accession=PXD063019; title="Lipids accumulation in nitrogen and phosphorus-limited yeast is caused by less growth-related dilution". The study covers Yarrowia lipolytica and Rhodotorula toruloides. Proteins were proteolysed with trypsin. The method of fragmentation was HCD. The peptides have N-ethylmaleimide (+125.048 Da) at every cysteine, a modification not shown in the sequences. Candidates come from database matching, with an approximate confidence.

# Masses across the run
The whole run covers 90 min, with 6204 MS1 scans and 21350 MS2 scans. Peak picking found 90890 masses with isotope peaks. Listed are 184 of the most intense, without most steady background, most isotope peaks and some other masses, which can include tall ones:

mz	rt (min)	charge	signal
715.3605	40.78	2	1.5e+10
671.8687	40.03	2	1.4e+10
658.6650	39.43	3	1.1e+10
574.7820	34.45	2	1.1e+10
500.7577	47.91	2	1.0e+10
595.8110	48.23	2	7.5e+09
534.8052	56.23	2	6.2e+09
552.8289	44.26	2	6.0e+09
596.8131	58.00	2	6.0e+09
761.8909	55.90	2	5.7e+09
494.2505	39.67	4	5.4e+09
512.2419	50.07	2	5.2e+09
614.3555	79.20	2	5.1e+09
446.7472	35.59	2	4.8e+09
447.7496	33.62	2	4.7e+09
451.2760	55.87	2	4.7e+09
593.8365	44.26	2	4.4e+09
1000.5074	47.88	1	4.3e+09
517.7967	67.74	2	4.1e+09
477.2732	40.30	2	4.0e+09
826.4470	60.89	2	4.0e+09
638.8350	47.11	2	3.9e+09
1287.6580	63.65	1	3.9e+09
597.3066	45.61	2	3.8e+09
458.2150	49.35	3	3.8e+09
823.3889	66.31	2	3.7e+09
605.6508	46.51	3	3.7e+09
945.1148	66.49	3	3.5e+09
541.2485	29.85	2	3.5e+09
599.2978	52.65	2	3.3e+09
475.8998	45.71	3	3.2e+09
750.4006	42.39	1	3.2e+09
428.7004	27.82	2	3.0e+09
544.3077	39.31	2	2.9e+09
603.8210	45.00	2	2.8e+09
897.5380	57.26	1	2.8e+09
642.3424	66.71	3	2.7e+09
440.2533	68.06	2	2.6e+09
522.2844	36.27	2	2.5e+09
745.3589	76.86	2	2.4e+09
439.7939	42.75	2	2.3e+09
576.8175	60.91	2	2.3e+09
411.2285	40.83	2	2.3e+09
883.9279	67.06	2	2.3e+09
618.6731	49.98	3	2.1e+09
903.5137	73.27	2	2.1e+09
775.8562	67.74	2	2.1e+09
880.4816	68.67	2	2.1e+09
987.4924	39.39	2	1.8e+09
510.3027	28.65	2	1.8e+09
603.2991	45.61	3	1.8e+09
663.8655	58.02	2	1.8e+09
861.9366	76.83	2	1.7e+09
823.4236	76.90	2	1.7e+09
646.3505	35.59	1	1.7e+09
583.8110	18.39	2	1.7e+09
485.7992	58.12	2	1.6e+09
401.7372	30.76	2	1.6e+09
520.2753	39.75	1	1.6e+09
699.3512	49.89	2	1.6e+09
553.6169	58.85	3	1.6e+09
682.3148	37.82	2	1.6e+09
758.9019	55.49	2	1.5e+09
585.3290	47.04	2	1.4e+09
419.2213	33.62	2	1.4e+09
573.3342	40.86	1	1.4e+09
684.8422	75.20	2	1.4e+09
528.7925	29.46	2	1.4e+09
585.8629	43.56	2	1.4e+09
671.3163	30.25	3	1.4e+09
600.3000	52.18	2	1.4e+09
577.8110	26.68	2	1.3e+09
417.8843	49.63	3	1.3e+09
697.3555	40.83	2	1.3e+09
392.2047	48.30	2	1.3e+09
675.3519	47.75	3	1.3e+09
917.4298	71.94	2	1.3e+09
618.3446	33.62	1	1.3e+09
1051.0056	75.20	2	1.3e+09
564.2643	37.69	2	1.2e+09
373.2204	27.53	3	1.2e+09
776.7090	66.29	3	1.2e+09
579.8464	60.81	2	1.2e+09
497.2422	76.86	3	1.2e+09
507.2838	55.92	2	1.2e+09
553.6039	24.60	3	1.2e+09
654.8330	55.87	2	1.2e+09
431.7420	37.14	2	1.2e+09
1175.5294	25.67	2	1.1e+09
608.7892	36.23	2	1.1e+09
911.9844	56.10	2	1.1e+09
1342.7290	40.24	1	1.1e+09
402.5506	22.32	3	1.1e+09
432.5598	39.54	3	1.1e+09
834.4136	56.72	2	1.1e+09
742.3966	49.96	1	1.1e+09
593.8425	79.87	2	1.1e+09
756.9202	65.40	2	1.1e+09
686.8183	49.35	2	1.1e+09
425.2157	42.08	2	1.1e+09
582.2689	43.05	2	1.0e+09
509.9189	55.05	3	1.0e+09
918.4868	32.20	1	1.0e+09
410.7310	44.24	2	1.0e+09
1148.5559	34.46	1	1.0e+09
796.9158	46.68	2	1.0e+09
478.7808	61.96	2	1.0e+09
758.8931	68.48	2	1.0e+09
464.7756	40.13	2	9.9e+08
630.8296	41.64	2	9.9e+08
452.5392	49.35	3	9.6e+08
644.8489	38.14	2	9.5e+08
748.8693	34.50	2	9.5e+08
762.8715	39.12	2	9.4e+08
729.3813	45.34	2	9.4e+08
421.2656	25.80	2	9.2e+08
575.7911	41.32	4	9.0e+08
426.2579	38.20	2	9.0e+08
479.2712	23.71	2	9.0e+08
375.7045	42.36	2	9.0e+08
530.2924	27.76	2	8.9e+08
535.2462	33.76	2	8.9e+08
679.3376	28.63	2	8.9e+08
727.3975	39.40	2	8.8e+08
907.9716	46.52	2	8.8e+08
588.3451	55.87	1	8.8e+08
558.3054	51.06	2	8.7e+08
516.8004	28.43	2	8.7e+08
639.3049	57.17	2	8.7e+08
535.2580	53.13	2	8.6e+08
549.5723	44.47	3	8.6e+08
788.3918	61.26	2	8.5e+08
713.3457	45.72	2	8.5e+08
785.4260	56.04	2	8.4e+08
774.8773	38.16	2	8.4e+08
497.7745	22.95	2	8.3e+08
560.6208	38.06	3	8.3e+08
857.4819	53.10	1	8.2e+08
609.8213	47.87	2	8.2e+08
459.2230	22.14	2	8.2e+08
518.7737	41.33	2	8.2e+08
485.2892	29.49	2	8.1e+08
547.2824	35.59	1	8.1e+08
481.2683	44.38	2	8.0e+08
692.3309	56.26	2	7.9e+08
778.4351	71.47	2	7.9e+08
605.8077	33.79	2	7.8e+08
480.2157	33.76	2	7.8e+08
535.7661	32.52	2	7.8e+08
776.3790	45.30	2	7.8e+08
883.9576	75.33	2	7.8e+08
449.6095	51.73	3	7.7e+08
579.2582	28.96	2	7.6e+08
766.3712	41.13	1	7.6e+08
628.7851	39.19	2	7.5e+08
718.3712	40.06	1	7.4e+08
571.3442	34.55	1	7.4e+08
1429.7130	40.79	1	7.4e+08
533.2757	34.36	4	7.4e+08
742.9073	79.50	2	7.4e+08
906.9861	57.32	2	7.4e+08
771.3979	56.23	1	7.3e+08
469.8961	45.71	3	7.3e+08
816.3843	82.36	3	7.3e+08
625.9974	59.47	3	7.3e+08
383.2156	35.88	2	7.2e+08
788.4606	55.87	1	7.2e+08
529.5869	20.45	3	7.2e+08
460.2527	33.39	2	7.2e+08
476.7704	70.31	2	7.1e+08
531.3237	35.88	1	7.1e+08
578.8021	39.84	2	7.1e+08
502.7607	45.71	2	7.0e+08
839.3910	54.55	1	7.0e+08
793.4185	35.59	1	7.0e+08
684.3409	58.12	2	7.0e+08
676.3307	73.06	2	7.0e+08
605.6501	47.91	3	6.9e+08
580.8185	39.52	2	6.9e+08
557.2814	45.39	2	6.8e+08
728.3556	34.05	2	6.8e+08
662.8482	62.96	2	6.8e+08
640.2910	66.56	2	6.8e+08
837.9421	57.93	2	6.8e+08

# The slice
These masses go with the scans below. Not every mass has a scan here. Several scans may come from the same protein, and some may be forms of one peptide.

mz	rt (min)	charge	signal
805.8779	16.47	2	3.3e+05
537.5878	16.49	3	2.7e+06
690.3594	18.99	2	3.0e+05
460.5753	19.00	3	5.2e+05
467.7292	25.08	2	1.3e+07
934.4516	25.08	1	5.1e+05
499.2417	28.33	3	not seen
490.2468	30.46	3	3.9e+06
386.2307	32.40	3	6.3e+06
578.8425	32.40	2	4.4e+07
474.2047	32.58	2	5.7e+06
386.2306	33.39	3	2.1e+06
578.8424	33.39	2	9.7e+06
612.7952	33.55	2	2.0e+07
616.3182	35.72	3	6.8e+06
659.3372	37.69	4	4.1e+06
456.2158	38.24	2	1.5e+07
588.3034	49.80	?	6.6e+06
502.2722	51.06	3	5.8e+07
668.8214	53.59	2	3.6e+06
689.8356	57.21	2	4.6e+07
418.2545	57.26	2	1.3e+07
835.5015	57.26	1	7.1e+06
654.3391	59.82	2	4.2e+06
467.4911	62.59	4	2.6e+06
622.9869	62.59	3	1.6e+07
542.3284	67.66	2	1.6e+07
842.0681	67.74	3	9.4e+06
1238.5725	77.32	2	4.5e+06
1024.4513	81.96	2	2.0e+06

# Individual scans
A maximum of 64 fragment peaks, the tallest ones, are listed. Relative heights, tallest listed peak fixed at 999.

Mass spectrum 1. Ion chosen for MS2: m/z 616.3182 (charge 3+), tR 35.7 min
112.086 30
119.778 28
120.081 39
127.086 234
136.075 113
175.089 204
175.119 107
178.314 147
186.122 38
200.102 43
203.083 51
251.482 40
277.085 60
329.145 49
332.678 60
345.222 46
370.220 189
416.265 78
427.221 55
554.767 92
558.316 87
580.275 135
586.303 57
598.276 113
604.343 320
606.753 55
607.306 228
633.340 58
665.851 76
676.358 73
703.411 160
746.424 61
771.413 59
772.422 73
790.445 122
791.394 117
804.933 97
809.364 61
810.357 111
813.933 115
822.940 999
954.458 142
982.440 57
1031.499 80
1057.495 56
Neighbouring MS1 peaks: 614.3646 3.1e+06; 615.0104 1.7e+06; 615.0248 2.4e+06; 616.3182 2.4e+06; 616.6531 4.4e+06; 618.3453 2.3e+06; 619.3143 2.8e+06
Peak assignments: y1 +R 175.119 | y3 +GL 345.222 | y4 +A 416.265 | y6 +ST 604.343 | y7 +V 703.411 | y8 +S 790.445 | y14++ 665.851 | y16++ +GR 772.422 | y17++ +T 822.940 | b2 +AM 203.083 | b11 1057.495 | y17-H2O++ 813.933 | a2 175.089 | R-NH3 immonium 112.086
Peptide call: AMTGRPPTASSSVSTAGLR - 99%
Protein: GTPase activating protein (AAT19DRAFT_10181, A0A2T0A022)

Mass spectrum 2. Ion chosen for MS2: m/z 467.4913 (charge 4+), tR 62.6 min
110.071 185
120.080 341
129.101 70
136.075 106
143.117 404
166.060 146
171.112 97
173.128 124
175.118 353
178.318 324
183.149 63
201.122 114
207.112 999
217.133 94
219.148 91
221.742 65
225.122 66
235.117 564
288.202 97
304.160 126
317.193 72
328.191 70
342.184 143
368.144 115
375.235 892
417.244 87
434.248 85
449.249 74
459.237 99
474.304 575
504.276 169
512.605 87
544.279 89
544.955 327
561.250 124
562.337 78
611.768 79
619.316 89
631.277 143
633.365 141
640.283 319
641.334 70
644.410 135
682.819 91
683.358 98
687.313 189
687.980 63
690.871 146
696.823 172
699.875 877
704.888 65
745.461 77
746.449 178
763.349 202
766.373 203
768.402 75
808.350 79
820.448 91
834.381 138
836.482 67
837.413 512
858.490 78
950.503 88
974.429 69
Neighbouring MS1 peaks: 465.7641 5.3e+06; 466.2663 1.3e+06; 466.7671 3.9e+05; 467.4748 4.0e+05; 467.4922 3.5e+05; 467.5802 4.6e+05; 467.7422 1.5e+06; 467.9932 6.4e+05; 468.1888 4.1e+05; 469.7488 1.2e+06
Peak assignments: y1 +R 175.118 | y2 +E 304.160 | y3 +L 417.244 | y4 +S 504.276 | y5 +D 619.316 | y6 +F 766.373 | y7 +A 837.413 | y8 +I 950.503 | y9++ +H 544.279 | y12++ +PIT 699.875 | y13++ +H 768.402 | y13+++ 512.605 | y14+++ +P 544.955 | b4++ 235.117 | b8++ 459.237 | y12-H2O++ 690.871 | a2 207.112 | internal SL-CO 173.128 | internal SL 201.122 | internal HPIT 449.249 | internal PITHI 562.337 | internal PHPITH 683.358 | H immonium 110.071 | F immonium 120.080
Peptide call: SFPHPITHIAFDSLER - 99%
Protein: Pre-rRNA-processing protein IPI3 (AAT19DRAFT_10718, A0A2S9ZZI1)

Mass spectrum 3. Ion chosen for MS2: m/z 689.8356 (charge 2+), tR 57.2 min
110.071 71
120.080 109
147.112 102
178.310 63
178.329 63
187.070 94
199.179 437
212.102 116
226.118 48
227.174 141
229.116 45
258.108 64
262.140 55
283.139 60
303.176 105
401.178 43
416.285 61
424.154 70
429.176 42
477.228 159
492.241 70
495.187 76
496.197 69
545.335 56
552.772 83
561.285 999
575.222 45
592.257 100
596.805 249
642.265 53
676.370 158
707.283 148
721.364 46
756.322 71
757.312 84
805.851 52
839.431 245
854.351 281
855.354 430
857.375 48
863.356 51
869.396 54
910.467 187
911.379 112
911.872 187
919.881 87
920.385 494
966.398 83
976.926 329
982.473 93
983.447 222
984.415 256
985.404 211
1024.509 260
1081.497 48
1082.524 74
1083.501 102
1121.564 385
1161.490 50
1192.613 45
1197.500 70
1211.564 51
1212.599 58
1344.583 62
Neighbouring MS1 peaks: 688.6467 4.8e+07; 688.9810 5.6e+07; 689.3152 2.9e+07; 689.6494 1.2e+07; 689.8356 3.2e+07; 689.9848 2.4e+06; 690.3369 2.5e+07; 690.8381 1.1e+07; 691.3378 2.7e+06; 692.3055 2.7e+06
Peak assignments: y1 +K 147.112 | y4 +GLV 416.285 | y5 +E 545.335 | y6 +M 676.370 | y7 +Y 839.431 | y8 +A 910.467 | y9 +N 1024.509 | y10 +P 1121.564 | y10++ 561.285 | y11 +A 1192.613 | y11++ 596.805 | b2 +AD 187.070 | b3 +A 258.108 | y10-NH3++ 552.772 | internal APN 283.139 | internal YME 424.154 | internal AYME 495.187
Peptide call: ADAPNAYMEGLVK - 99%
Protein: Retrograde transporter (AAT19DRAFT_15239, A0A2T0A6M7)

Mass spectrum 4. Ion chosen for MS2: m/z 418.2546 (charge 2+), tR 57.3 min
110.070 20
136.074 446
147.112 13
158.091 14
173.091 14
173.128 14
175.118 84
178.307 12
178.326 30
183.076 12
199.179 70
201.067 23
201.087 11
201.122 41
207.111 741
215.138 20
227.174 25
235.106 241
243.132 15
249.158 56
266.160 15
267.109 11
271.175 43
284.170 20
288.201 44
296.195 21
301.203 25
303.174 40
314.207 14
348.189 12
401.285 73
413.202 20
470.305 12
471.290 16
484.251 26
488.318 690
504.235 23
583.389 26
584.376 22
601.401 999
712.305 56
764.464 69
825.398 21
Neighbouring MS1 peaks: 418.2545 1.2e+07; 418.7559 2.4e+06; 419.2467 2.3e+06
Peak assignments: y1 +R 175.118 | y2 +L 288.201 | y3 +L 401.285 | y4 +S 488.318 | y5 +I 601.401 | y5++ 301.203 | y6 +Y 764.464 | b2 +AY 235.106 | b3 +I 348.189 | y1-NH3 158.091 | y2-NH3 271.175 | y4-H2O 470.305 | y4-NH3 471.290 | y5-H2O 583.389 | y5-NH3 584.376 | a2 207.111 | internal IS-CO 173.128 | internal LL-CO 199.179 | internal IS 201.122 | internal LL 227.174 | internal ISL-H2O 296.195 | internal ISL 314.207 | Y immonium 136.074
Peptide call: AYISLLR - 99%
Protein: BY PROTMAP: gi|472587935|gb|EMS25431.1| a-pheromone processing metallopeptidase ste23 [Rhodosporidium toruloides NP11] gi|647401563|emb|CDR47887.1| RHTO0S15e03290g1_1 [Rhodosporidium toruloides] (FGENESH: predicted gene_7.401, A0A0K3CI19)

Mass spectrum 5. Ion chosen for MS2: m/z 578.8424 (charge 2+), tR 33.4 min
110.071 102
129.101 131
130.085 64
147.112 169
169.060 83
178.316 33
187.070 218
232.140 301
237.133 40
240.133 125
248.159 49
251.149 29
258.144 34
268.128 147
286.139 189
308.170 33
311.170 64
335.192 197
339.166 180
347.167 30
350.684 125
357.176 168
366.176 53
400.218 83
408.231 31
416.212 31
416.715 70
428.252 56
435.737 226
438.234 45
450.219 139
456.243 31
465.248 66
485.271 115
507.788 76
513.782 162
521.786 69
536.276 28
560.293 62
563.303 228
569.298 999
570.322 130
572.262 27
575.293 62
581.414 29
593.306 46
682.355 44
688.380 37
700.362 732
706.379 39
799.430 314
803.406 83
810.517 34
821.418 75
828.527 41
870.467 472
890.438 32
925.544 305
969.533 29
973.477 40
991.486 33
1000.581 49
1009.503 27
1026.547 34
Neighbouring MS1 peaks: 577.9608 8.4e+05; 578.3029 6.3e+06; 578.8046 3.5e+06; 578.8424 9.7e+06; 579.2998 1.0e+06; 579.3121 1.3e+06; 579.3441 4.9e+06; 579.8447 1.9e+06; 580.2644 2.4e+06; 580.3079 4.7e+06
Peak assignments: y2 +GR 232.140 | y3 +D 347.167 | y9 1000.581 | b5 581.414 | b7 +TQ 810.517 | b8 +D 925.544
Peptide call: RVLVITQDGR - 65% or something unlisted - 35%
Protein: LSM2-LSM8 complex subunit LSM8 (LSM8, A0A061B9W7), if the peptide is right

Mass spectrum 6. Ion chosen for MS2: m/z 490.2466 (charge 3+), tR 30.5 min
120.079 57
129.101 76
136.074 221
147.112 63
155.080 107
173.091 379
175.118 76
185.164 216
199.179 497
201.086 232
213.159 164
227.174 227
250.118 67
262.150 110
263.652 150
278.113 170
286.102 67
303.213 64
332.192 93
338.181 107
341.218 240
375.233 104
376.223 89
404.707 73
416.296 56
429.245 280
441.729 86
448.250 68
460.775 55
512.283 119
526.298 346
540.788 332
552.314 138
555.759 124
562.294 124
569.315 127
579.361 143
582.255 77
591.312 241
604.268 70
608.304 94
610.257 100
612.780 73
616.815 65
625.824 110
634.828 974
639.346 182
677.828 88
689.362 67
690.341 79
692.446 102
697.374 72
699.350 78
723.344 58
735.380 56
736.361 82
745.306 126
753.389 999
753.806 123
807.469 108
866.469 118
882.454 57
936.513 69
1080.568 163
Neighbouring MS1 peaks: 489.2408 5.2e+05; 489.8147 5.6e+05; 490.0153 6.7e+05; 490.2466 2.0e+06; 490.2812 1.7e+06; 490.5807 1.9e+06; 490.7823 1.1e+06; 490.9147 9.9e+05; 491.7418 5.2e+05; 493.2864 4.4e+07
Peak assignments: y1 +K 147.112 | y2 +R 303.213 | y3 +I 416.296 | y4 +Y 579.361 | y5 +L 692.446 | y6 +D 807.469 | y7 +E 936.513 | y8++ +S 512.283 | y9 +G 1080.568 | y9++ 540.788 | y10++ +T 591.312 | y11++ +S 634.828 | y12++ +E 699.350 | b2 +AE 201.086 | y1-H2O 129.101 | y11-H2O++ 625.824 | y12-H2O++ 690.341 | a2 173.091 | Y immonium 136.074
Peptide call: AESTGSEDLYIRK - 99%
Protein: GTPase activating protein (AAT19DRAFT_10181, A0A2T0A022)

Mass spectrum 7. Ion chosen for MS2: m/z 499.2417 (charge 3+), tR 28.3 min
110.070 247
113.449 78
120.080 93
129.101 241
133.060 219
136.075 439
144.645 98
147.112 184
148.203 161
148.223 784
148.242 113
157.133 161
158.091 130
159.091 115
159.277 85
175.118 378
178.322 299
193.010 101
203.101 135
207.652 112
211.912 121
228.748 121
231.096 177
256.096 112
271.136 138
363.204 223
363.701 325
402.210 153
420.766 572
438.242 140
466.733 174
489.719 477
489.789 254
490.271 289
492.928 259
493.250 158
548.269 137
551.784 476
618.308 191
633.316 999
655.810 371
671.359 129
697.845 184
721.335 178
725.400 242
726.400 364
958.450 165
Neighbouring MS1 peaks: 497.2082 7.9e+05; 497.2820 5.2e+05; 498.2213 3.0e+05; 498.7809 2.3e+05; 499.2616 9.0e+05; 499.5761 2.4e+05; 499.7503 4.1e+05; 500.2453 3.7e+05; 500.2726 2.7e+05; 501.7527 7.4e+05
Peak assignments: y1 +R 175.118 | y8++ 402.210 | y9++ +E 466.733 | y11++ +GL 551.784 | y12++ +Y 633.316 | y13++ +E 697.845 | b2 +TE 231.096 | y1-NH3 158.091 | y6-H2O 671.359 | a2 203.101 | Y immonium 136.075
Peptide call: TEYGLEGGSGVRDR - 90%
Protein: GTPase activating protein (AAT19DRAFT_10181, A0A2T0A022)

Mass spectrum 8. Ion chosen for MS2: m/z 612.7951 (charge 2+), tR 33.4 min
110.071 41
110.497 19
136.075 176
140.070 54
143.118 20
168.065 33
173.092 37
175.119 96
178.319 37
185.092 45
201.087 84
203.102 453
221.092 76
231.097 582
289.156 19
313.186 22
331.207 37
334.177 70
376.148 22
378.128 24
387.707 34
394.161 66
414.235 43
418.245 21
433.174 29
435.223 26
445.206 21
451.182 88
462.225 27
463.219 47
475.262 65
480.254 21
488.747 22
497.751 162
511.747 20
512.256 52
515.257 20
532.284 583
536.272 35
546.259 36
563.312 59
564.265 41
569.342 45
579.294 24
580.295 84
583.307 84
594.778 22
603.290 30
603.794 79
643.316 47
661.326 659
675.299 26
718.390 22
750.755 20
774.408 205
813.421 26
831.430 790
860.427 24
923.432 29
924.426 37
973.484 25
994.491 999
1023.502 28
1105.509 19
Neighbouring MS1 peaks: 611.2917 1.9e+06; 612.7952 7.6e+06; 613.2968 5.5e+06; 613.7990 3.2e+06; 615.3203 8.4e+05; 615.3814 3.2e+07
Against scan 7, this peptide measures about 271.13 Da lighter. Recurring here: that scan's b2 and y1. Moved by the same mass, divided by the ion's charge: that scan's y12++ to 497.751 (y10++ here).
Peak assignments: y1 +R 175.119 | y3 +GV 331.207 | y5 +GS 475.262 | y6 +G 532.284 | y7 +E 661.326 | y8 +L 774.408 | y8++ 387.707 | y9 +G 831.430 | y10 +Y 994.491 | y10++ 497.751 | b2 +TE 231.097 | b3 +Y 394.161 | b4 +G 451.182 | b5 +L 564.265 | y6-NH3 515.257 | y7-H2O 643.316 | y9-H2O 813.421 | y10-H2O++ 488.747 | b3-H2O 376.148 | b4-H2O 433.174 | b5-H2O 546.259 | b6-H2O 675.299 | a2 203.102 | a5 536.272 | p-H2O++ 603.794 | internal YG 221.092 | internal YGL 334.177 | internal EYGL 463.219 | Y immonium 136.075
Peptide call: TEYGLEGGSGVR - 99%
Protein: GTPase activating protein (AAT19DRAFT_10181, A0A2T0A022)

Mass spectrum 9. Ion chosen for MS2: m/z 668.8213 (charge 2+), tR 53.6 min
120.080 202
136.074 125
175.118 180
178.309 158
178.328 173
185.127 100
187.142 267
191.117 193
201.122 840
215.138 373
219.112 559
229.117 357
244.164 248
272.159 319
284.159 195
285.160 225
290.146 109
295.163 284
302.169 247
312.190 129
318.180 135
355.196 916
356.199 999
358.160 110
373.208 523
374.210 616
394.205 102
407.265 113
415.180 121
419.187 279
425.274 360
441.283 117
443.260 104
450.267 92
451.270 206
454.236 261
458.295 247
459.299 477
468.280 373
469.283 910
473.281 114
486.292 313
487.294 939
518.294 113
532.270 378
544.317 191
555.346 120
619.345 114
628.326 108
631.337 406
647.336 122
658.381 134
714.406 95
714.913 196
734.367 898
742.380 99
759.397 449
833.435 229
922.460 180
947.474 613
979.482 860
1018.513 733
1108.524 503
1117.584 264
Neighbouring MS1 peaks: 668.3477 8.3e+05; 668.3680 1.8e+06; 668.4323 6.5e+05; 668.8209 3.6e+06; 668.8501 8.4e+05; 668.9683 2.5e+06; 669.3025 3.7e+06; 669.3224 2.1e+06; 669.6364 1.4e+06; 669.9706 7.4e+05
Peak assignments: y1 +R 175.118 | y2 +D 290.146 | y3 +E 419.187 | y4 +I 532.270 | y5 +V 631.337 | y6 +Q 759.397 | y7 +Y 922.460 | y8 +G 979.482 | y9 +E 1108.524 | b2 +DL 229.117 | b3 +E 358.160 | b4 +G 415.180 | a2 201.122 | Y immonium 136.074
Peptide call: DLEGYQVIEDR - 99%
Protein: BY PROTMAP: gi|472587935|gb|EMS25431.1| a-pheromone processing metallopeptidase ste23 [Rhodosporidium toruloides NP11] gi|647401563|emb|CDR47887.1| RHTO0S15e03290g1_1 [Rhodosporidium toruloides] (FGENESH: predicted gene_7.401, A0A0K3CI19)
Looks chimeric with: FAVANVSEETLR, charge 2, m/z 668.35; its peaks: b2 219.112 | b3 318.180 | y4 518.294 | y5 647.336 | y6 734.367 | y7 833.435 | y8 947.474 | y9 1018.513 | y10 1117.584

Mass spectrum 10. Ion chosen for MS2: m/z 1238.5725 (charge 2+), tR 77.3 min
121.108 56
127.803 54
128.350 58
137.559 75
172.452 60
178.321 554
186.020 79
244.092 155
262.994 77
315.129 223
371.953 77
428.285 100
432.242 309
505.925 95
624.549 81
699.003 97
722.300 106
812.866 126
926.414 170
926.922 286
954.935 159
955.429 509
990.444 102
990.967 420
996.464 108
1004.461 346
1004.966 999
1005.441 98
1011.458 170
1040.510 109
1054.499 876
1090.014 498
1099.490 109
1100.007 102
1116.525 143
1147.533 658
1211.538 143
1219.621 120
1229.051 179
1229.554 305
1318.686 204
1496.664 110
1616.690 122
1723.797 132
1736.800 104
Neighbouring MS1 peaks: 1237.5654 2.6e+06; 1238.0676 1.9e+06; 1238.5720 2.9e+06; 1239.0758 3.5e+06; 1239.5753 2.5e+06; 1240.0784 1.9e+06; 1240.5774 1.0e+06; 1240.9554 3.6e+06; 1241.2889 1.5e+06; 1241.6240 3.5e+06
Peak assignments: -
Peptide call: no confident match

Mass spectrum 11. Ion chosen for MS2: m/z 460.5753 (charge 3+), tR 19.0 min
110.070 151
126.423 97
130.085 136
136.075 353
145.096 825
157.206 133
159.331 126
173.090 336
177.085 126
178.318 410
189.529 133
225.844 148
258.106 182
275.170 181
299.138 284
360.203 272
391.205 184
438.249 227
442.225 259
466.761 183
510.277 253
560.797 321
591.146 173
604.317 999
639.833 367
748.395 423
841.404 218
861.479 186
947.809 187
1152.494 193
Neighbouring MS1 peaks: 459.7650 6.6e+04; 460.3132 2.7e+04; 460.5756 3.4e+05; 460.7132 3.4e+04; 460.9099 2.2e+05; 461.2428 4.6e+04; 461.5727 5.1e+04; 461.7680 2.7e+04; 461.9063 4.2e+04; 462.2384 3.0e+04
Peak assignments: y3 +GAK 275.170 | y7 748.395 | y8 +L 861.479 | y9++ +A 466.761 | y10++ +S 510.277 | y11++ +T 560.797 | y12++ +S 604.317 | y13++ +A 639.833 | b2 +TA 173.090 | y1-NH3 130.085 | a2 145.096
Peptide call: TASTSALTTRN[+0.9840]GAK - 95%
Protein: Retrograde transporter (AAT19DRAFT_15239, A0A2T0A6M7)

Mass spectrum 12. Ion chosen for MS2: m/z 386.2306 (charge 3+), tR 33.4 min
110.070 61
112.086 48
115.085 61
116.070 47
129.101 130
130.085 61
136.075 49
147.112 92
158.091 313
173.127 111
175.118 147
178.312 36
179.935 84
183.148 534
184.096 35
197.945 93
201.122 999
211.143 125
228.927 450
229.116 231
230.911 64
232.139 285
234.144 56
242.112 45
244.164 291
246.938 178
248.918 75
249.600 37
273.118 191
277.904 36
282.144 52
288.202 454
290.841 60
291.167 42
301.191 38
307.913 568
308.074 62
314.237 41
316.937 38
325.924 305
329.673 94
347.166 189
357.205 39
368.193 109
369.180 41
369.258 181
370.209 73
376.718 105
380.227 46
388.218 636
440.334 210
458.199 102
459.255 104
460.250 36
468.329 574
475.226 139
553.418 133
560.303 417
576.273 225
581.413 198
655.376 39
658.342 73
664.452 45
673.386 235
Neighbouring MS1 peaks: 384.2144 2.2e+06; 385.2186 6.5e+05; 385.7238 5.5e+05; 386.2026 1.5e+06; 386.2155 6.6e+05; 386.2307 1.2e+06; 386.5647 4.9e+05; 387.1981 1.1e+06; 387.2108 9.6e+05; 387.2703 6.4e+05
Peak assignments: y1 +R 175.118 | y2 +G 232.139 | y3 +D 347.166 | y4 +Q 475.226 | y5 +T 576.273 | b3 +RVL 369.258 | b4 +V 468.329 | b5 +I 581.413 | y1-NH3 158.091 | y4-NH3 458.199 | b6-H2O 664.452 | a4 440.334 | a5 553.418 | p-H2O+++ 380.227 | R-NH3 immonium 112.086
Peptide call: RVLVITQDGR - 99%
Protein: LSM2-LSM8 complex subunit LSM8 (LSM8, A0A061B9W7)

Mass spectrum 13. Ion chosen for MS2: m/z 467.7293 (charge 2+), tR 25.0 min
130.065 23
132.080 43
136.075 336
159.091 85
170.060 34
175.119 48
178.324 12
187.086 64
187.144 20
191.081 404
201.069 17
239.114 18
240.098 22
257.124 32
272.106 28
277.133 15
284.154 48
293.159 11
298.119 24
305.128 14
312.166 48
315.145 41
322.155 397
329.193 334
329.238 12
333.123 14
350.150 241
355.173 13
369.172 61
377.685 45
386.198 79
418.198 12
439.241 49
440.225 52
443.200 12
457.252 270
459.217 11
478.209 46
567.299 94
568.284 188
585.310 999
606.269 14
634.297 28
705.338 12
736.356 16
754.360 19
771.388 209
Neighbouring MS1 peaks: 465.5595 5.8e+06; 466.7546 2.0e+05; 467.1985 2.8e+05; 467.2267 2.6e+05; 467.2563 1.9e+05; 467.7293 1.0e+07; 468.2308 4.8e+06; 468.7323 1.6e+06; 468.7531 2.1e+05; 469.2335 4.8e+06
Peak assignments: y1 +R 175.119 | y3 +PG 329.193 | y4 +Q 457.252 | y5 +Q 585.310 | y5++ 293.159 | y6 +W 771.388 | y6++ 386.198 | b2 +YW 350.150 | b3 +Q 478.209 | b4 +Q 606.269 | y3-NH3 312.166 | y4-H2O 439.241 | y4-NH3 440.225 | y5-NH3 568.284 | y6-NH3 754.360 | y6-NH3++ 377.685 | a2 322.155 | p-NH3++ 459.217 | internal QQ 257.124 | internal WQ 315.145 | internal WQQ 443.200 | Y immonium 136.075 | W immonium 159.091
Peptide call: YWQQPGR - 99%
Protein: Trans-aconitate 3-methyltransferase (Rt10032_c09g4035, A0A511KI23)

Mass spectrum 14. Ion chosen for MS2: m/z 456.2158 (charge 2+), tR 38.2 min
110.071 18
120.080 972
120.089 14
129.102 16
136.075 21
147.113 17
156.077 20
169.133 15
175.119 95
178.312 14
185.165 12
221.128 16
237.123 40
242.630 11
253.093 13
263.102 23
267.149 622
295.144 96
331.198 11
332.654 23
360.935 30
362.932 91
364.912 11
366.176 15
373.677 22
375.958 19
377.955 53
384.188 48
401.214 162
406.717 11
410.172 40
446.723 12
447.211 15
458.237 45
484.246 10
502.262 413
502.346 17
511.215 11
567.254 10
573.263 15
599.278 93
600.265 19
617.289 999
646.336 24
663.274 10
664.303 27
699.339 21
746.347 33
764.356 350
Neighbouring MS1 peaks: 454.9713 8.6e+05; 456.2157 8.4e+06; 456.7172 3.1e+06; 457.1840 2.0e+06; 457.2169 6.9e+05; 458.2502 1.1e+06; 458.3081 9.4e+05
Peak assignments: y1 +R 175.119 | y3 +PE 401.214 | y4 +T 502.262 | y5 +D 617.289 | y6 +F 764.356 | b2 +FF 295.144 | b3 +D 410.172 | b4 +T 511.215 | y3-NH3 384.188 | y4-H2O 484.246 | y4-H2O++ 242.630 | y5-H2O 599.278 | y5-NH3 600.265 | y6-H2O 746.347 | y6-H2O++ 373.677 | a2 267.149 | p-H2O++ 447.211 | internal FD 263.102 | F immonium 120.080
Peptide call: FFDTPER - 98%
Protein: BY PROTMAP: gi|472587935|gb|EMS25431.1| a-pheromone processing metallopeptidase ste23 [Rhodosporidium toruloides NP11] gi|647401563|emb|CDR47887.1| RHTO0S15e03290g1_1 [Rhodosporidium toruloides] (FGENESH: predicted gene_7.401, A0A0K3CI19)

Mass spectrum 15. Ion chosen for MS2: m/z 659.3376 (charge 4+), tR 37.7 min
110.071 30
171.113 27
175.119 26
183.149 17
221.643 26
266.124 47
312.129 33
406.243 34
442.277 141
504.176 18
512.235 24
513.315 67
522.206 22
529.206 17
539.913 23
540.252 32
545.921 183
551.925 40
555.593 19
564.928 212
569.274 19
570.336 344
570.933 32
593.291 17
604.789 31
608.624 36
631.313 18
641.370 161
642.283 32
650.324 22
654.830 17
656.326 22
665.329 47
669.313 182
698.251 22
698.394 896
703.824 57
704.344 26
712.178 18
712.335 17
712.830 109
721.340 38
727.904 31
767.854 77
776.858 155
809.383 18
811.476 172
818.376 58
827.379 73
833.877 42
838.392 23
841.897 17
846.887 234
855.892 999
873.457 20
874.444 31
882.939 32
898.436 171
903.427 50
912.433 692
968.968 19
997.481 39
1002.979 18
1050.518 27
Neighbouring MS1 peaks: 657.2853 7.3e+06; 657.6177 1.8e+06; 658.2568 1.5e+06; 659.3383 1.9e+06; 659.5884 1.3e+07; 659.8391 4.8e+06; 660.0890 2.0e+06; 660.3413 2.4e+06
Peak assignments: y1 +R 175.119 | y4 +PVA 442.277 | y4++ 221.643 | y5 +A 513.315 | y6 +G 570.336 | y7 +A 641.370 | y8 +G 698.394 | y9 +I 811.476 | y9++ 406.243 | b12 1050.518 | b13++ +S 569.274 | b14++ +A 604.789 | b15++ +E 669.313 | b16++ +S 712.830 | b17++ +Q 776.858 | b18++ +T 827.379 | b18+++ 551.925 | b19++ +G 855.892 | b19+++ 570.933 | b20++ +L 912.433 | b20+++ 608.624 | b21++ +I 968.968 | b22++ +G 997.481 | b22+++ 665.329 | b16-H2O++ 703.824 | b17-H2O++ 767.854 | b18-H2O++ 818.376 | b19-H2O++ 846.887 | b20-H2O++ 903.427 | p-H2O++++ 654.830 | internal GL 171.113 | H immonium 110.071
Peptide call: RPGSVGSSAGGHSAESQTGLIGAGAPVAR - 99%
Protein: BY PROTMAP: gi|647395559|emb|CDR37065.1| RHTO0S02e10374g1_1 [Rhodosporidium toruloides] (FGENESH: predicted gene_1.124, A0A0K3C600)

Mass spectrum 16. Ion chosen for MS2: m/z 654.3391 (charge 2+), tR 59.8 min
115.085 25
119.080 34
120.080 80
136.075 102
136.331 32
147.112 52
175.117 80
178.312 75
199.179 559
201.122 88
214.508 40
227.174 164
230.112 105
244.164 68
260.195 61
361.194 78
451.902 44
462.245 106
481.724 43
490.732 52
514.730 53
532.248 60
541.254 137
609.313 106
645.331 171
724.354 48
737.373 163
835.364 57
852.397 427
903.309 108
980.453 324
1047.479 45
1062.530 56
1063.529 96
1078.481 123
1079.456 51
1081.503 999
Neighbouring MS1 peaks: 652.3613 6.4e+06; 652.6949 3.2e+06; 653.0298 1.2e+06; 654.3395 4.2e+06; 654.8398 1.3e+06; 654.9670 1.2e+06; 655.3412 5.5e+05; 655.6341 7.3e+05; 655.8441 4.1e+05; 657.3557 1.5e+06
Peak assignments: y1 +R 175.117 | y2 +W 361.194 | y3 +T 462.245 | y4 +F 609.313 | y5 +Q 737.373 | y6 +D 852.397 | y7 +Q 980.453 | y7++ 490.732 | y8 +T 1081.503 | y8++ 541.254 | b2 +LI 227.174 | y6-NH3 835.364 | y7-H2O++ 481.724 | y8-H2O++ 532.248 | a2 199.179 | p-H2O++ 645.331 | internal TQ 230.112 | F immonium 120.080
Peptide call: LITQDQFTWR - 99%
Protein: BY PROTMAP: gi|647395559|emb|CDR37065.1| RHTO0S02e10374g1_1 [Rhodosporidium toruloides] (FGENESH: predicted gene_1.124, A0A0K3C600)

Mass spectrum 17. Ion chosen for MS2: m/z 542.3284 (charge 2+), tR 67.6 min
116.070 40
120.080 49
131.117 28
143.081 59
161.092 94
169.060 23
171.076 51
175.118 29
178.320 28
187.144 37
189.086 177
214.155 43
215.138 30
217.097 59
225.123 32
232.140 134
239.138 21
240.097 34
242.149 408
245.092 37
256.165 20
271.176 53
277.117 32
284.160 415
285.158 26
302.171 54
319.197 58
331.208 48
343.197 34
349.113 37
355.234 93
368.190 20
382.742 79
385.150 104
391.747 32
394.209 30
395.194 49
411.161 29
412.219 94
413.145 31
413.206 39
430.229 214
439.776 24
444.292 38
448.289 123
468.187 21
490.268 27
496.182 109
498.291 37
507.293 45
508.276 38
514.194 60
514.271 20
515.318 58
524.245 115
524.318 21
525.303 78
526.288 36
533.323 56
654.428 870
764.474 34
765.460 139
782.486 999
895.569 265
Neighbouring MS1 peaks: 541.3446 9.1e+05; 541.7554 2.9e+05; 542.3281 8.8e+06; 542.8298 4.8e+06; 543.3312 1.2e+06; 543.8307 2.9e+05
Peak assignments: y1 +R 175.118 | y2 +G 232.140 | y3 +V 331.208 | y4 +L 444.292 | y5++ +P 271.176 | y6 +L 654.428 | y7 +Q 782.486 | y7++ 391.747 | y8 +I 895.569 | y8++ 448.289 | b2 +ST 189.086 | b3 +I 302.171 | b4 +Q 430.229 | y5-NH3 524.318 | y7-NH3 765.460 | y8-NH3++ 439.776 | b2-H2O 171.076 | b3-H2O 284.160 | b4-H2O 412.219 | b4-NH3 413.206 | b5-H2O 525.303 | b5-NH3 526.288 | a2 161.092 | p-H2O++ 533.323 | internal TI-CO 187.144 | internal IQ-CO 214.155 | internal TI 215.138 | internal IQ 242.149 | internal TIQ 343.197 | internal IQL 355.234
Peptide call: STIQLPLVGR - 99%
Protein: BY PROTMAP: gi|647395559|emb|CDR37065.1| RHTO0S02e10374g1_1 [Rhodosporidium toruloides] (FGENESH: predicted gene_1.124, A0A0K3C600)

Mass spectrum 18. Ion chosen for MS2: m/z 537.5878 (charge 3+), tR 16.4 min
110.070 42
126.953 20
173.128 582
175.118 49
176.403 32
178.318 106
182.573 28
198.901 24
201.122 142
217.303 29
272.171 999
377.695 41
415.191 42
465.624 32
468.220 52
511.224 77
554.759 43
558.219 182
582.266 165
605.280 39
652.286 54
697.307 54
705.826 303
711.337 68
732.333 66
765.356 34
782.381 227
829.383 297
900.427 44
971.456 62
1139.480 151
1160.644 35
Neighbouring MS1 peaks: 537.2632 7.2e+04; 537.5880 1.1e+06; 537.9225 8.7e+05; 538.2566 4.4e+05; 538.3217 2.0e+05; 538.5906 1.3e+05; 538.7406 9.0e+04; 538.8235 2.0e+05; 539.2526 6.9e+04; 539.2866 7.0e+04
Peak assignments: y1 +R 175.118 | y2 +P 272.171 | y7 732.333 | y8 +P 829.383 | y8++ 415.191 | y9 +A 900.427 | y10 +A 971.456 | y11++ +H 554.759 | y12++ +T 605.280 | y14++ +NS 705.826 | b2 +SL 201.122 | b7 711.337 | b8 +A 782.381 | y14-NH3++ 697.307 | b8-NH3 765.356 | a2 173.128 | internal PGSSND 558.219 | H immonium 110.070
Peptide call: SLNSTHAAPGSSNDPR - 99%
Protein: GTPase activating protein (AAT19DRAFT_10181, A0A2T0A022)

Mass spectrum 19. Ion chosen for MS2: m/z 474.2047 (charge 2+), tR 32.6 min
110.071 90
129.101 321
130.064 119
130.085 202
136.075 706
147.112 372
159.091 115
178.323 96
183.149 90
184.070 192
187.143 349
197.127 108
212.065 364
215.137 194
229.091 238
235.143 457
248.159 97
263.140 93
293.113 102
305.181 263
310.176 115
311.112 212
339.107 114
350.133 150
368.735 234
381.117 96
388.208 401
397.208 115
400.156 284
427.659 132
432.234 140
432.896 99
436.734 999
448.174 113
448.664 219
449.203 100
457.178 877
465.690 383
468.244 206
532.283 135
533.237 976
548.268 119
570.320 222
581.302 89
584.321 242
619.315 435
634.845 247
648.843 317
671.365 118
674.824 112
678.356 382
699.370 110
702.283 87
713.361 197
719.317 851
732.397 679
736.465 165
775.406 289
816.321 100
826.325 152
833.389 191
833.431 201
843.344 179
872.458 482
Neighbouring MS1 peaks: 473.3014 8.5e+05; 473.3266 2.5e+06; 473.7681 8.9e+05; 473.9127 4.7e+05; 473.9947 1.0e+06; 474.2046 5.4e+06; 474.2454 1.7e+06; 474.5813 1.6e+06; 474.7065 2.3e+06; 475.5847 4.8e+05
Peak assignments: y1 +K 147.112 | y2 +T 248.159 | y3 +G 305.181 | y4 +C 533.237 | y5 +W 719.317 | b2 +NN 229.091 | y1-H2O 129.101 | y1-NH3 130.085 | y5-NH3 702.283 | y6-NH3 816.321 | b2-NH3 212.065 | p-NH3++ 465.690 | W immonium 159.091
Peptide call: NNWCGTK - 90%
Protein: RHTO0S10e05204g1_1 (RHTO0S_10e05204g, A0A061B5A7)
Looks chimeric with: VYEGVPPPYDRK, charge 3, m/z 473.91; its peaks: b2 263.140 | b4 449.203 | b5 548.268 | y4 581.302 | y5 678.356 | y6 775.406 | y7 872.458

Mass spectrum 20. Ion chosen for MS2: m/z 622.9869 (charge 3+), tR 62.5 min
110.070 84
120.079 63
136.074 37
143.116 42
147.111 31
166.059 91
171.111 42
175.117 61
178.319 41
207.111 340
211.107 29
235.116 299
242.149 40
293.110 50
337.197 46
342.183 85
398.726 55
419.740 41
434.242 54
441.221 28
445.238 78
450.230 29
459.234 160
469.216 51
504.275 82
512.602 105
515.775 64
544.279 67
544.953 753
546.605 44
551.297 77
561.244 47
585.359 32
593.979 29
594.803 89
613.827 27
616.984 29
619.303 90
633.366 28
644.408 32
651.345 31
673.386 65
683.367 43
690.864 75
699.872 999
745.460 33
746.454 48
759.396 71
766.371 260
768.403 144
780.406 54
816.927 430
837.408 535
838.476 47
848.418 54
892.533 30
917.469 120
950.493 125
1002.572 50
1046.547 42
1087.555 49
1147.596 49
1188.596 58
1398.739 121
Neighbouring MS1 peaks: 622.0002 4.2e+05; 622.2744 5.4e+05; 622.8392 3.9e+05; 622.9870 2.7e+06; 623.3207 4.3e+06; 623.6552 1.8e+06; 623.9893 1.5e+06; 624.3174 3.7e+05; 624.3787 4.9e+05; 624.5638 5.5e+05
Same neutral mass as scan 2, at another charge and at about the same time. Shared peaks include scan 2's y6, y7, y8, y9++, y12++, y13++, y13+++ and y14+++.
Peak assignments: y1 +R 175.117 | y4 +SLE 504.275 | y5 +D 619.303 | y6 +F 766.371 | y7 +A 837.408 | y8 +I 950.493 | y9 +H 1087.555 | y9++ 544.279 | y10 +T 1188.596 | y10++ 594.803 | y11++ +I 651.345 | y12 +P 1398.739 | y12++ 699.872 | y13++ +H 768.403 | y13+++ 512.602 | y14++ +P 816.927 | y14+++ 544.953 | y15+++ +F 593.979 | b4 469.216 | b4++ 235.116 | b7 +PIT 780.406 | b8 +H 917.469 | b8++ 459.234 | b9++ +I 515.775 | b10++ +A 551.297 | y12-H2O++ 690.864 | y13-H2O++ 759.396 | b8-H2O++ 450.230 | a2 207.111 | a4 441.221 | p-H2O+++ 616.984 | internal PITHIA 633.366 | H immonium 110.070 | F immonium 120.079
Peptide call: SFPHPITHIAFDSLER - 99%
Protein: Pre-rRNA-processing protein IPI3 (AAT19DRAFT_10718, A0A2S9ZZI1)

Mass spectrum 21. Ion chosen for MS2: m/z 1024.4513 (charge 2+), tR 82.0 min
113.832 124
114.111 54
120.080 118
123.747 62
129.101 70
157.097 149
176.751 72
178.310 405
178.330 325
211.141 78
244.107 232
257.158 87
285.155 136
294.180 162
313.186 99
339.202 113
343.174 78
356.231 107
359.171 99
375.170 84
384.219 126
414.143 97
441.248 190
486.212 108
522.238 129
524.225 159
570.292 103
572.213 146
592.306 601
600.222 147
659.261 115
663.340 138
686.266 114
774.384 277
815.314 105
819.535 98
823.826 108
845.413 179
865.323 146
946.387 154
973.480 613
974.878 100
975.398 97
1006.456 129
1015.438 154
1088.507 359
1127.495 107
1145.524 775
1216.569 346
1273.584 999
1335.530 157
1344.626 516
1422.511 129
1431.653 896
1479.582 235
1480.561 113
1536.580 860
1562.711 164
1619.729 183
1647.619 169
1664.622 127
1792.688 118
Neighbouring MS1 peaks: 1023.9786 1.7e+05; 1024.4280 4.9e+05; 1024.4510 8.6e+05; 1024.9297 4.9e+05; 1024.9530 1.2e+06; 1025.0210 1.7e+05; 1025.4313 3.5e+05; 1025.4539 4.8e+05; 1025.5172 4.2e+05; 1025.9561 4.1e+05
Peak assignments: y2 +FK 294.180 | y3 +F 441.248 | y4 +E 570.292 | y6 +GF 774.384 | y7 +A 845.413 | y9 +GA 973.480 | y10 +N[+0.9840] 1088.507 | y11 +G 1145.524 | y12 +A 1216.569 | y13 +G 1273.584 | y14 +A 1344.626 | y15 +S 1431.653 | y16 +M 1562.711 | y17 +G 1619.729 | b2 +GW 244.107 | b5 +ANG 486.212 | y1-H2O 129.101 | b6-NH3 600.222 | b7-H2O 686.266 | b9-NH3 815.314 | p-H2O++ 1015.438 | F immonium 120.080
Peptide call: GWANGMSAGAGN[+0.9840]GAAGFEFFK - 99%
Protein: BY PROTMAP: gi|472587935|gb|EMS25431.1| a-pheromone processing metallopeptidase ste23 [Rhodosporidium toruloides NP11] gi|647401563|emb|CDR47887.1| RHTO0S15e03290g1_1 [Rhodosporidium toruloides] (FGENESH: predicted gene_7.401, A0A0K3CI19)

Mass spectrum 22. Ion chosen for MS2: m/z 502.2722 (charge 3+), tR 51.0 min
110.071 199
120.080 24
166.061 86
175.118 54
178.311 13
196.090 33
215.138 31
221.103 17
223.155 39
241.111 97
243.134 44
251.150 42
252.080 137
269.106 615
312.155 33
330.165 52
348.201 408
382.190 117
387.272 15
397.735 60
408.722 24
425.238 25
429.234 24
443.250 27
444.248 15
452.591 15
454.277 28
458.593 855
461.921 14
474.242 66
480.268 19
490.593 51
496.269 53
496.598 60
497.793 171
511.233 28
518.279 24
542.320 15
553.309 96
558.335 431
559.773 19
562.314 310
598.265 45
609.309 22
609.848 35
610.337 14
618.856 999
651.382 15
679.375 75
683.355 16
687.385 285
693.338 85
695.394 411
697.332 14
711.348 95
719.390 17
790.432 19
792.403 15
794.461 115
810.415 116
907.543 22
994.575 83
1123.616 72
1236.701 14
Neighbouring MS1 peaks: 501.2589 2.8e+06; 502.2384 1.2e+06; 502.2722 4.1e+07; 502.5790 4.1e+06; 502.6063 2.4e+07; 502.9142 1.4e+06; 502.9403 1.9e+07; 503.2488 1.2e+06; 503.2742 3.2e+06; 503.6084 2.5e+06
Peak assignments: y1 +R 175.118 | y3 +VL 387.272 | y5 +GN 558.335 | y6 +H 695.394 | y6++ 348.201 | y7 +V 794.461 | y7++ 397.735 | y8 +L 907.543 | y8++ 454.277 | y9 +S 994.575 | y9++ 497.793 | y10 +E 1123.616 | y10++ 562.314 | y11 +I 1236.701 | y11++ 618.856 | y12++ +H 687.385 | y12+++ 458.593 | b2 +MH 269.106 | b3 +I 382.190 | b4 +E 511.233 | b5 +S 598.265 | b6 +L 711.348 | b7 +V 810.415 | b8++ +H 474.242 | b10++ +GN 559.773 | b11++ +V 609.309 | y10-H2O++ 553.309 | y11-H2O++ 609.848 | y11-NH3++ 610.337 | b6-H2O 693.338 | b7-H2O 792.403 | a2 241.111 | a6 683.355 | p-H2O+++ 496.269 | p-NH3+++ 496.598 | internal IE-CO 215.138 | internal HI-CO 223.155 | internal IE 243.134 | internal HI 251.150 | internal IES-H2O 312.155 | internal IES 330.165 | internal ESLV 429.234 | internal IESL 443.250 | H immonium 110.071
Peptide call: MHIESLVHGNVLR - 99%
Protein: BY PROTMAP: gi|472587935|gb|EMS25431.1| a-pheromone processing metallopeptidase ste23 [Rhodosporidium toruloides NP11] gi|647401563|emb|CDR47887.1| RHTO0S15e03290g1_1 [Rhodosporidium toruloides] (FGENESH: predicted gene_7.401, A0A0K3CI19)

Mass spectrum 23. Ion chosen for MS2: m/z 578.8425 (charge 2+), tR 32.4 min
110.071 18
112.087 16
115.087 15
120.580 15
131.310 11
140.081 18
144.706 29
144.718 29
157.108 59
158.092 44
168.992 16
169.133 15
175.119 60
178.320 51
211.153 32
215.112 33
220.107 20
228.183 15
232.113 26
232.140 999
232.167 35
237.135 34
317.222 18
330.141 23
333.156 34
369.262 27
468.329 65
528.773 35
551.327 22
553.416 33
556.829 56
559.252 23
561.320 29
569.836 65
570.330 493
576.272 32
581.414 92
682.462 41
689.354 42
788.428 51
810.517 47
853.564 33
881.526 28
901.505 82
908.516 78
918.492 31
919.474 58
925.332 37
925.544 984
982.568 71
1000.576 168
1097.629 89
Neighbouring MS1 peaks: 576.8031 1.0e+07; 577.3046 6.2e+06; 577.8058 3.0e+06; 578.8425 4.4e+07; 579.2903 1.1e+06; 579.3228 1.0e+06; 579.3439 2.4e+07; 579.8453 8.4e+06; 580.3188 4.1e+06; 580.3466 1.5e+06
The same neutral mass as scan 12, in a different charge state. Recurring here: scan 12's b3, b4, b5, y1, y2 and y5.
Peak assignments: y1 +R 175.119 | y2 +G 232.140 | y5 +TQD 576.272 | y6 +I 689.354 | y7 +V 788.428 | y8 +L 901.505 | y9 +V 1000.576 | b3 +RVL 369.262 | b4 +V 468.329 | b5 +I 581.414 | b6 +T 682.462 | b7 +Q 810.517 | b8 +D 925.544 | b9 +G 982.568 | y1-H2O 157.108 | y1-NH3 158.092 | y2-NH3 215.112 | y3-NH3 330.141 | y5-NH3 559.252 | b8-NH3 908.516 | a2 228.183 | a5 553.416 | p-H2O++ 569.836 | p-NH3++ 570.330 | R-NH3 immonium 112.087
Peptide call: RVLVITQDGR - 99%
Protein: LSM2-LSM8 complex subunit LSM8 (LSM8, A0A061B9W7)

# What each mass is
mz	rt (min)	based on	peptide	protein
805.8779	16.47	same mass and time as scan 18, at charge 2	SLNSTHAAPGSSNDPR	GTPase activating protein (A0A2T0A022)
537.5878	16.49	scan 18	SLNSTHAAPGSSNDPR	GTPase activating protein (A0A2T0A022)
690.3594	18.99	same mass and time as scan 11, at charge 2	TASTSALTTRN[+0.9840]GAK	Retrograde transporter (A0A2T0A6M7)
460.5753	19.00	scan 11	TASTSALTTRN[+0.9840]GAK	Retrograde transporter (A0A2T0A6M7)
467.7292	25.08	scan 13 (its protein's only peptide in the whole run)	YWQQPGR	Trans-aconitate 3-methyltransferase (A0A511KI23) (rests on one peptide)
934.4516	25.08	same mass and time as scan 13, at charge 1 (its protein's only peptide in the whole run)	YWQQPGR	Trans-aconitate 3-methyltransferase (A0A511KI23) (rests on one peptide)
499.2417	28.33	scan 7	TEYGLEGGSGVRDR	GTPase activating protein (A0A2T0A022)
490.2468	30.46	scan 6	AESTGSEDLYIRK	GTPase activating protein (A0A2T0A022)
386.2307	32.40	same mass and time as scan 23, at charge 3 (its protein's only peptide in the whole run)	RVLVITQDGR	LSM8 (rests on one peptide)
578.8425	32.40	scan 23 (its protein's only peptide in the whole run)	RVLVITQDGR	LSM8 (rests on one peptide)
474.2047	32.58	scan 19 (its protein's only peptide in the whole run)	NNWCGTK	RHTO0S10e05204g1_1 (A0A061B5A7) (rests on one peptide)
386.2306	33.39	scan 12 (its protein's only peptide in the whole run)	RVLVITQDGR	LSM8 (rests on one peptide)
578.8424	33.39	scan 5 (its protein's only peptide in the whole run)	RVLVITQDGR (uncertain)	LSM8, if the peptide is right (rests on one peptide)
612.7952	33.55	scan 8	TEYGLEGGSGVR	GTPase activating protein (A0A2T0A022)
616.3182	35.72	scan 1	AMTGRPPTASSSVSTAGLR	GTPase activating protein (A0A2T0A022)
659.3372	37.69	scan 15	RPGSVGSSAGGHSAESQTGLIGAGAPVAR	BY PROTMAP: gi|647395559|emb|CDR37065.1| RHTO0S02e10374g1_1 [Rhodosporidium toruloides] (A0A0K3C600)
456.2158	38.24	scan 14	FFDTPER	BY PROTMAP: gi|472587935|gb|EMS25431.1| a-pheromone processing metallopeptidase ste23 [Rhodosporidium toruloides NP11] gi|647401563|emb|CDR47887.1| RHTO0S15e03290g1_1 [Rhodosporidium toruloides] (A0A0K3CI19)
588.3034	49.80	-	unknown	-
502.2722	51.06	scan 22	MHIESLVHGNVLR	BY PROTMAP: gi|472587935|gb|EMS25431.1| a-pheromone processing metallopeptidase ste23 [Rhodosporidium toruloides NP11] gi|647401563|emb|CDR47887.1| RHTO0S15e03290g1_1 [Rhodosporidium toruloides] (A0A0K3CI19)
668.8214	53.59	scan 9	DLEGYQVIEDR	BY PROTMAP: gi|472587935|gb|EMS25431.1| a-pheromone processing metallopeptidase ste23 [Rhodosporidium toruloides NP11] gi|647401563|emb|CDR47887.1| RHTO0S15e03290g1_1 [Rhodosporidium toruloides] (A0A0K3CI19)
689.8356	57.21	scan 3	ADAPNAYMEGLVK	Retrograde transporter (A0A2T0A6M7)
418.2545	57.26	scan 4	AYISLLR	BY PROTMAP: gi|472587935|gb|EMS25431.1| a-pheromone processing metallopeptidase ste23 [Rhodosporidium toruloides NP11] gi|647401563|emb|CDR47887.1| RHTO0S15e03290g1_1 [Rhodosporidium toruloides] (A0A0K3CI19)
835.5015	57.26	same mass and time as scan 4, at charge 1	AYISLLR	BY PROTMAP: gi|472587935|gb|EMS25431.1| a-pheromone processing metallopeptidase ste23 [Rhodosporidium toruloides NP11] gi|647401563|emb|CDR47887.1| RHTO0S15e03290g1_1 [Rhodosporidium toruloides] (A0A0K3CI19)
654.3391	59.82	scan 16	LITQDQFTWR	BY PROTMAP: gi|647395559|emb|CDR37065.1| RHTO0S02e10374g1_1 [Rhodosporidium toruloides] (A0A0K3C600)
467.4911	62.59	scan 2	SFPHPITHIAFDSLER	Pre-rRNA-processing protein IPI3 (A0A2S9ZZI1)
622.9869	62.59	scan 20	SFPHPITHIAFDSLER	Pre-rRNA-processing protein IPI3 (A0A2S9ZZI1)
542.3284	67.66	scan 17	STIQLPLVGR	BY PROTMAP: gi|647395559|emb|CDR37065.1| RHTO0S02e10374g1_1 [Rhodosporidium toruloides] (A0A0K3C600)
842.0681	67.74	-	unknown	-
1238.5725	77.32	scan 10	unknown	-
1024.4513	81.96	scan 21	GWANGMSAGAGN[+0.9840]GAAGFEFFK	BY PROTMAP: gi|472587935|gb|EMS25431.1| a-pheromone processing metallopeptidase ste23 [Rhodosporidium toruloides NP11] gi|647401563|emb|CDR47887.1| RHTO0S15e03290g1_1 [Rhodosporidium toruloides] (A0A0K3CI19)

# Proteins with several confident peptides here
- Scans 1, 6, 7, 8 and 18: 5 peptides of GTPase activating protein (AAT19DRAFT_10181, A0A2T0A022). These scans cover residues 62-77, 387-400, 1291-1309 and 1323-1335 of its 1694 residues.
- Scans 3 and 11: 2 peptides of Retrograde transporter (AAT19DRAFT_15239, A0A2T0A6M7). These scans cover residues 420-433 and 1044-1056 of its 1735 residues.
- Scans 4, 9, 14, 21 and 22: 5 peptides of BY PROTMAP: gi|472587935|gb|EMS25431.1| a-pheromone processing metallopeptidase ste23 [Rhodosporidium toruloides NP11] gi|647401563|emb|CDR47887.1| RHTO0S15e03290g1_1 [Rhodosporidium toruloides] (FGENESH: predicted gene_7.401, A0A0K3CI19). These scans cover residues 410-430, 452-458, 784-796, 1003-1009 and 1093-1103 of its 1130 residues.
- Scans 15, 16 and 17: 3 peptides of BY PROTMAP: gi|647395559|emb|CDR37065.1| RHTO0S02e10374g1_1 [Rhodosporidium toruloides] (FGENESH: predicted gene_1.124, A0A0K3C600). These scans cover residues 34-62, 252-261 and 1164-1173 of its 3462 residues.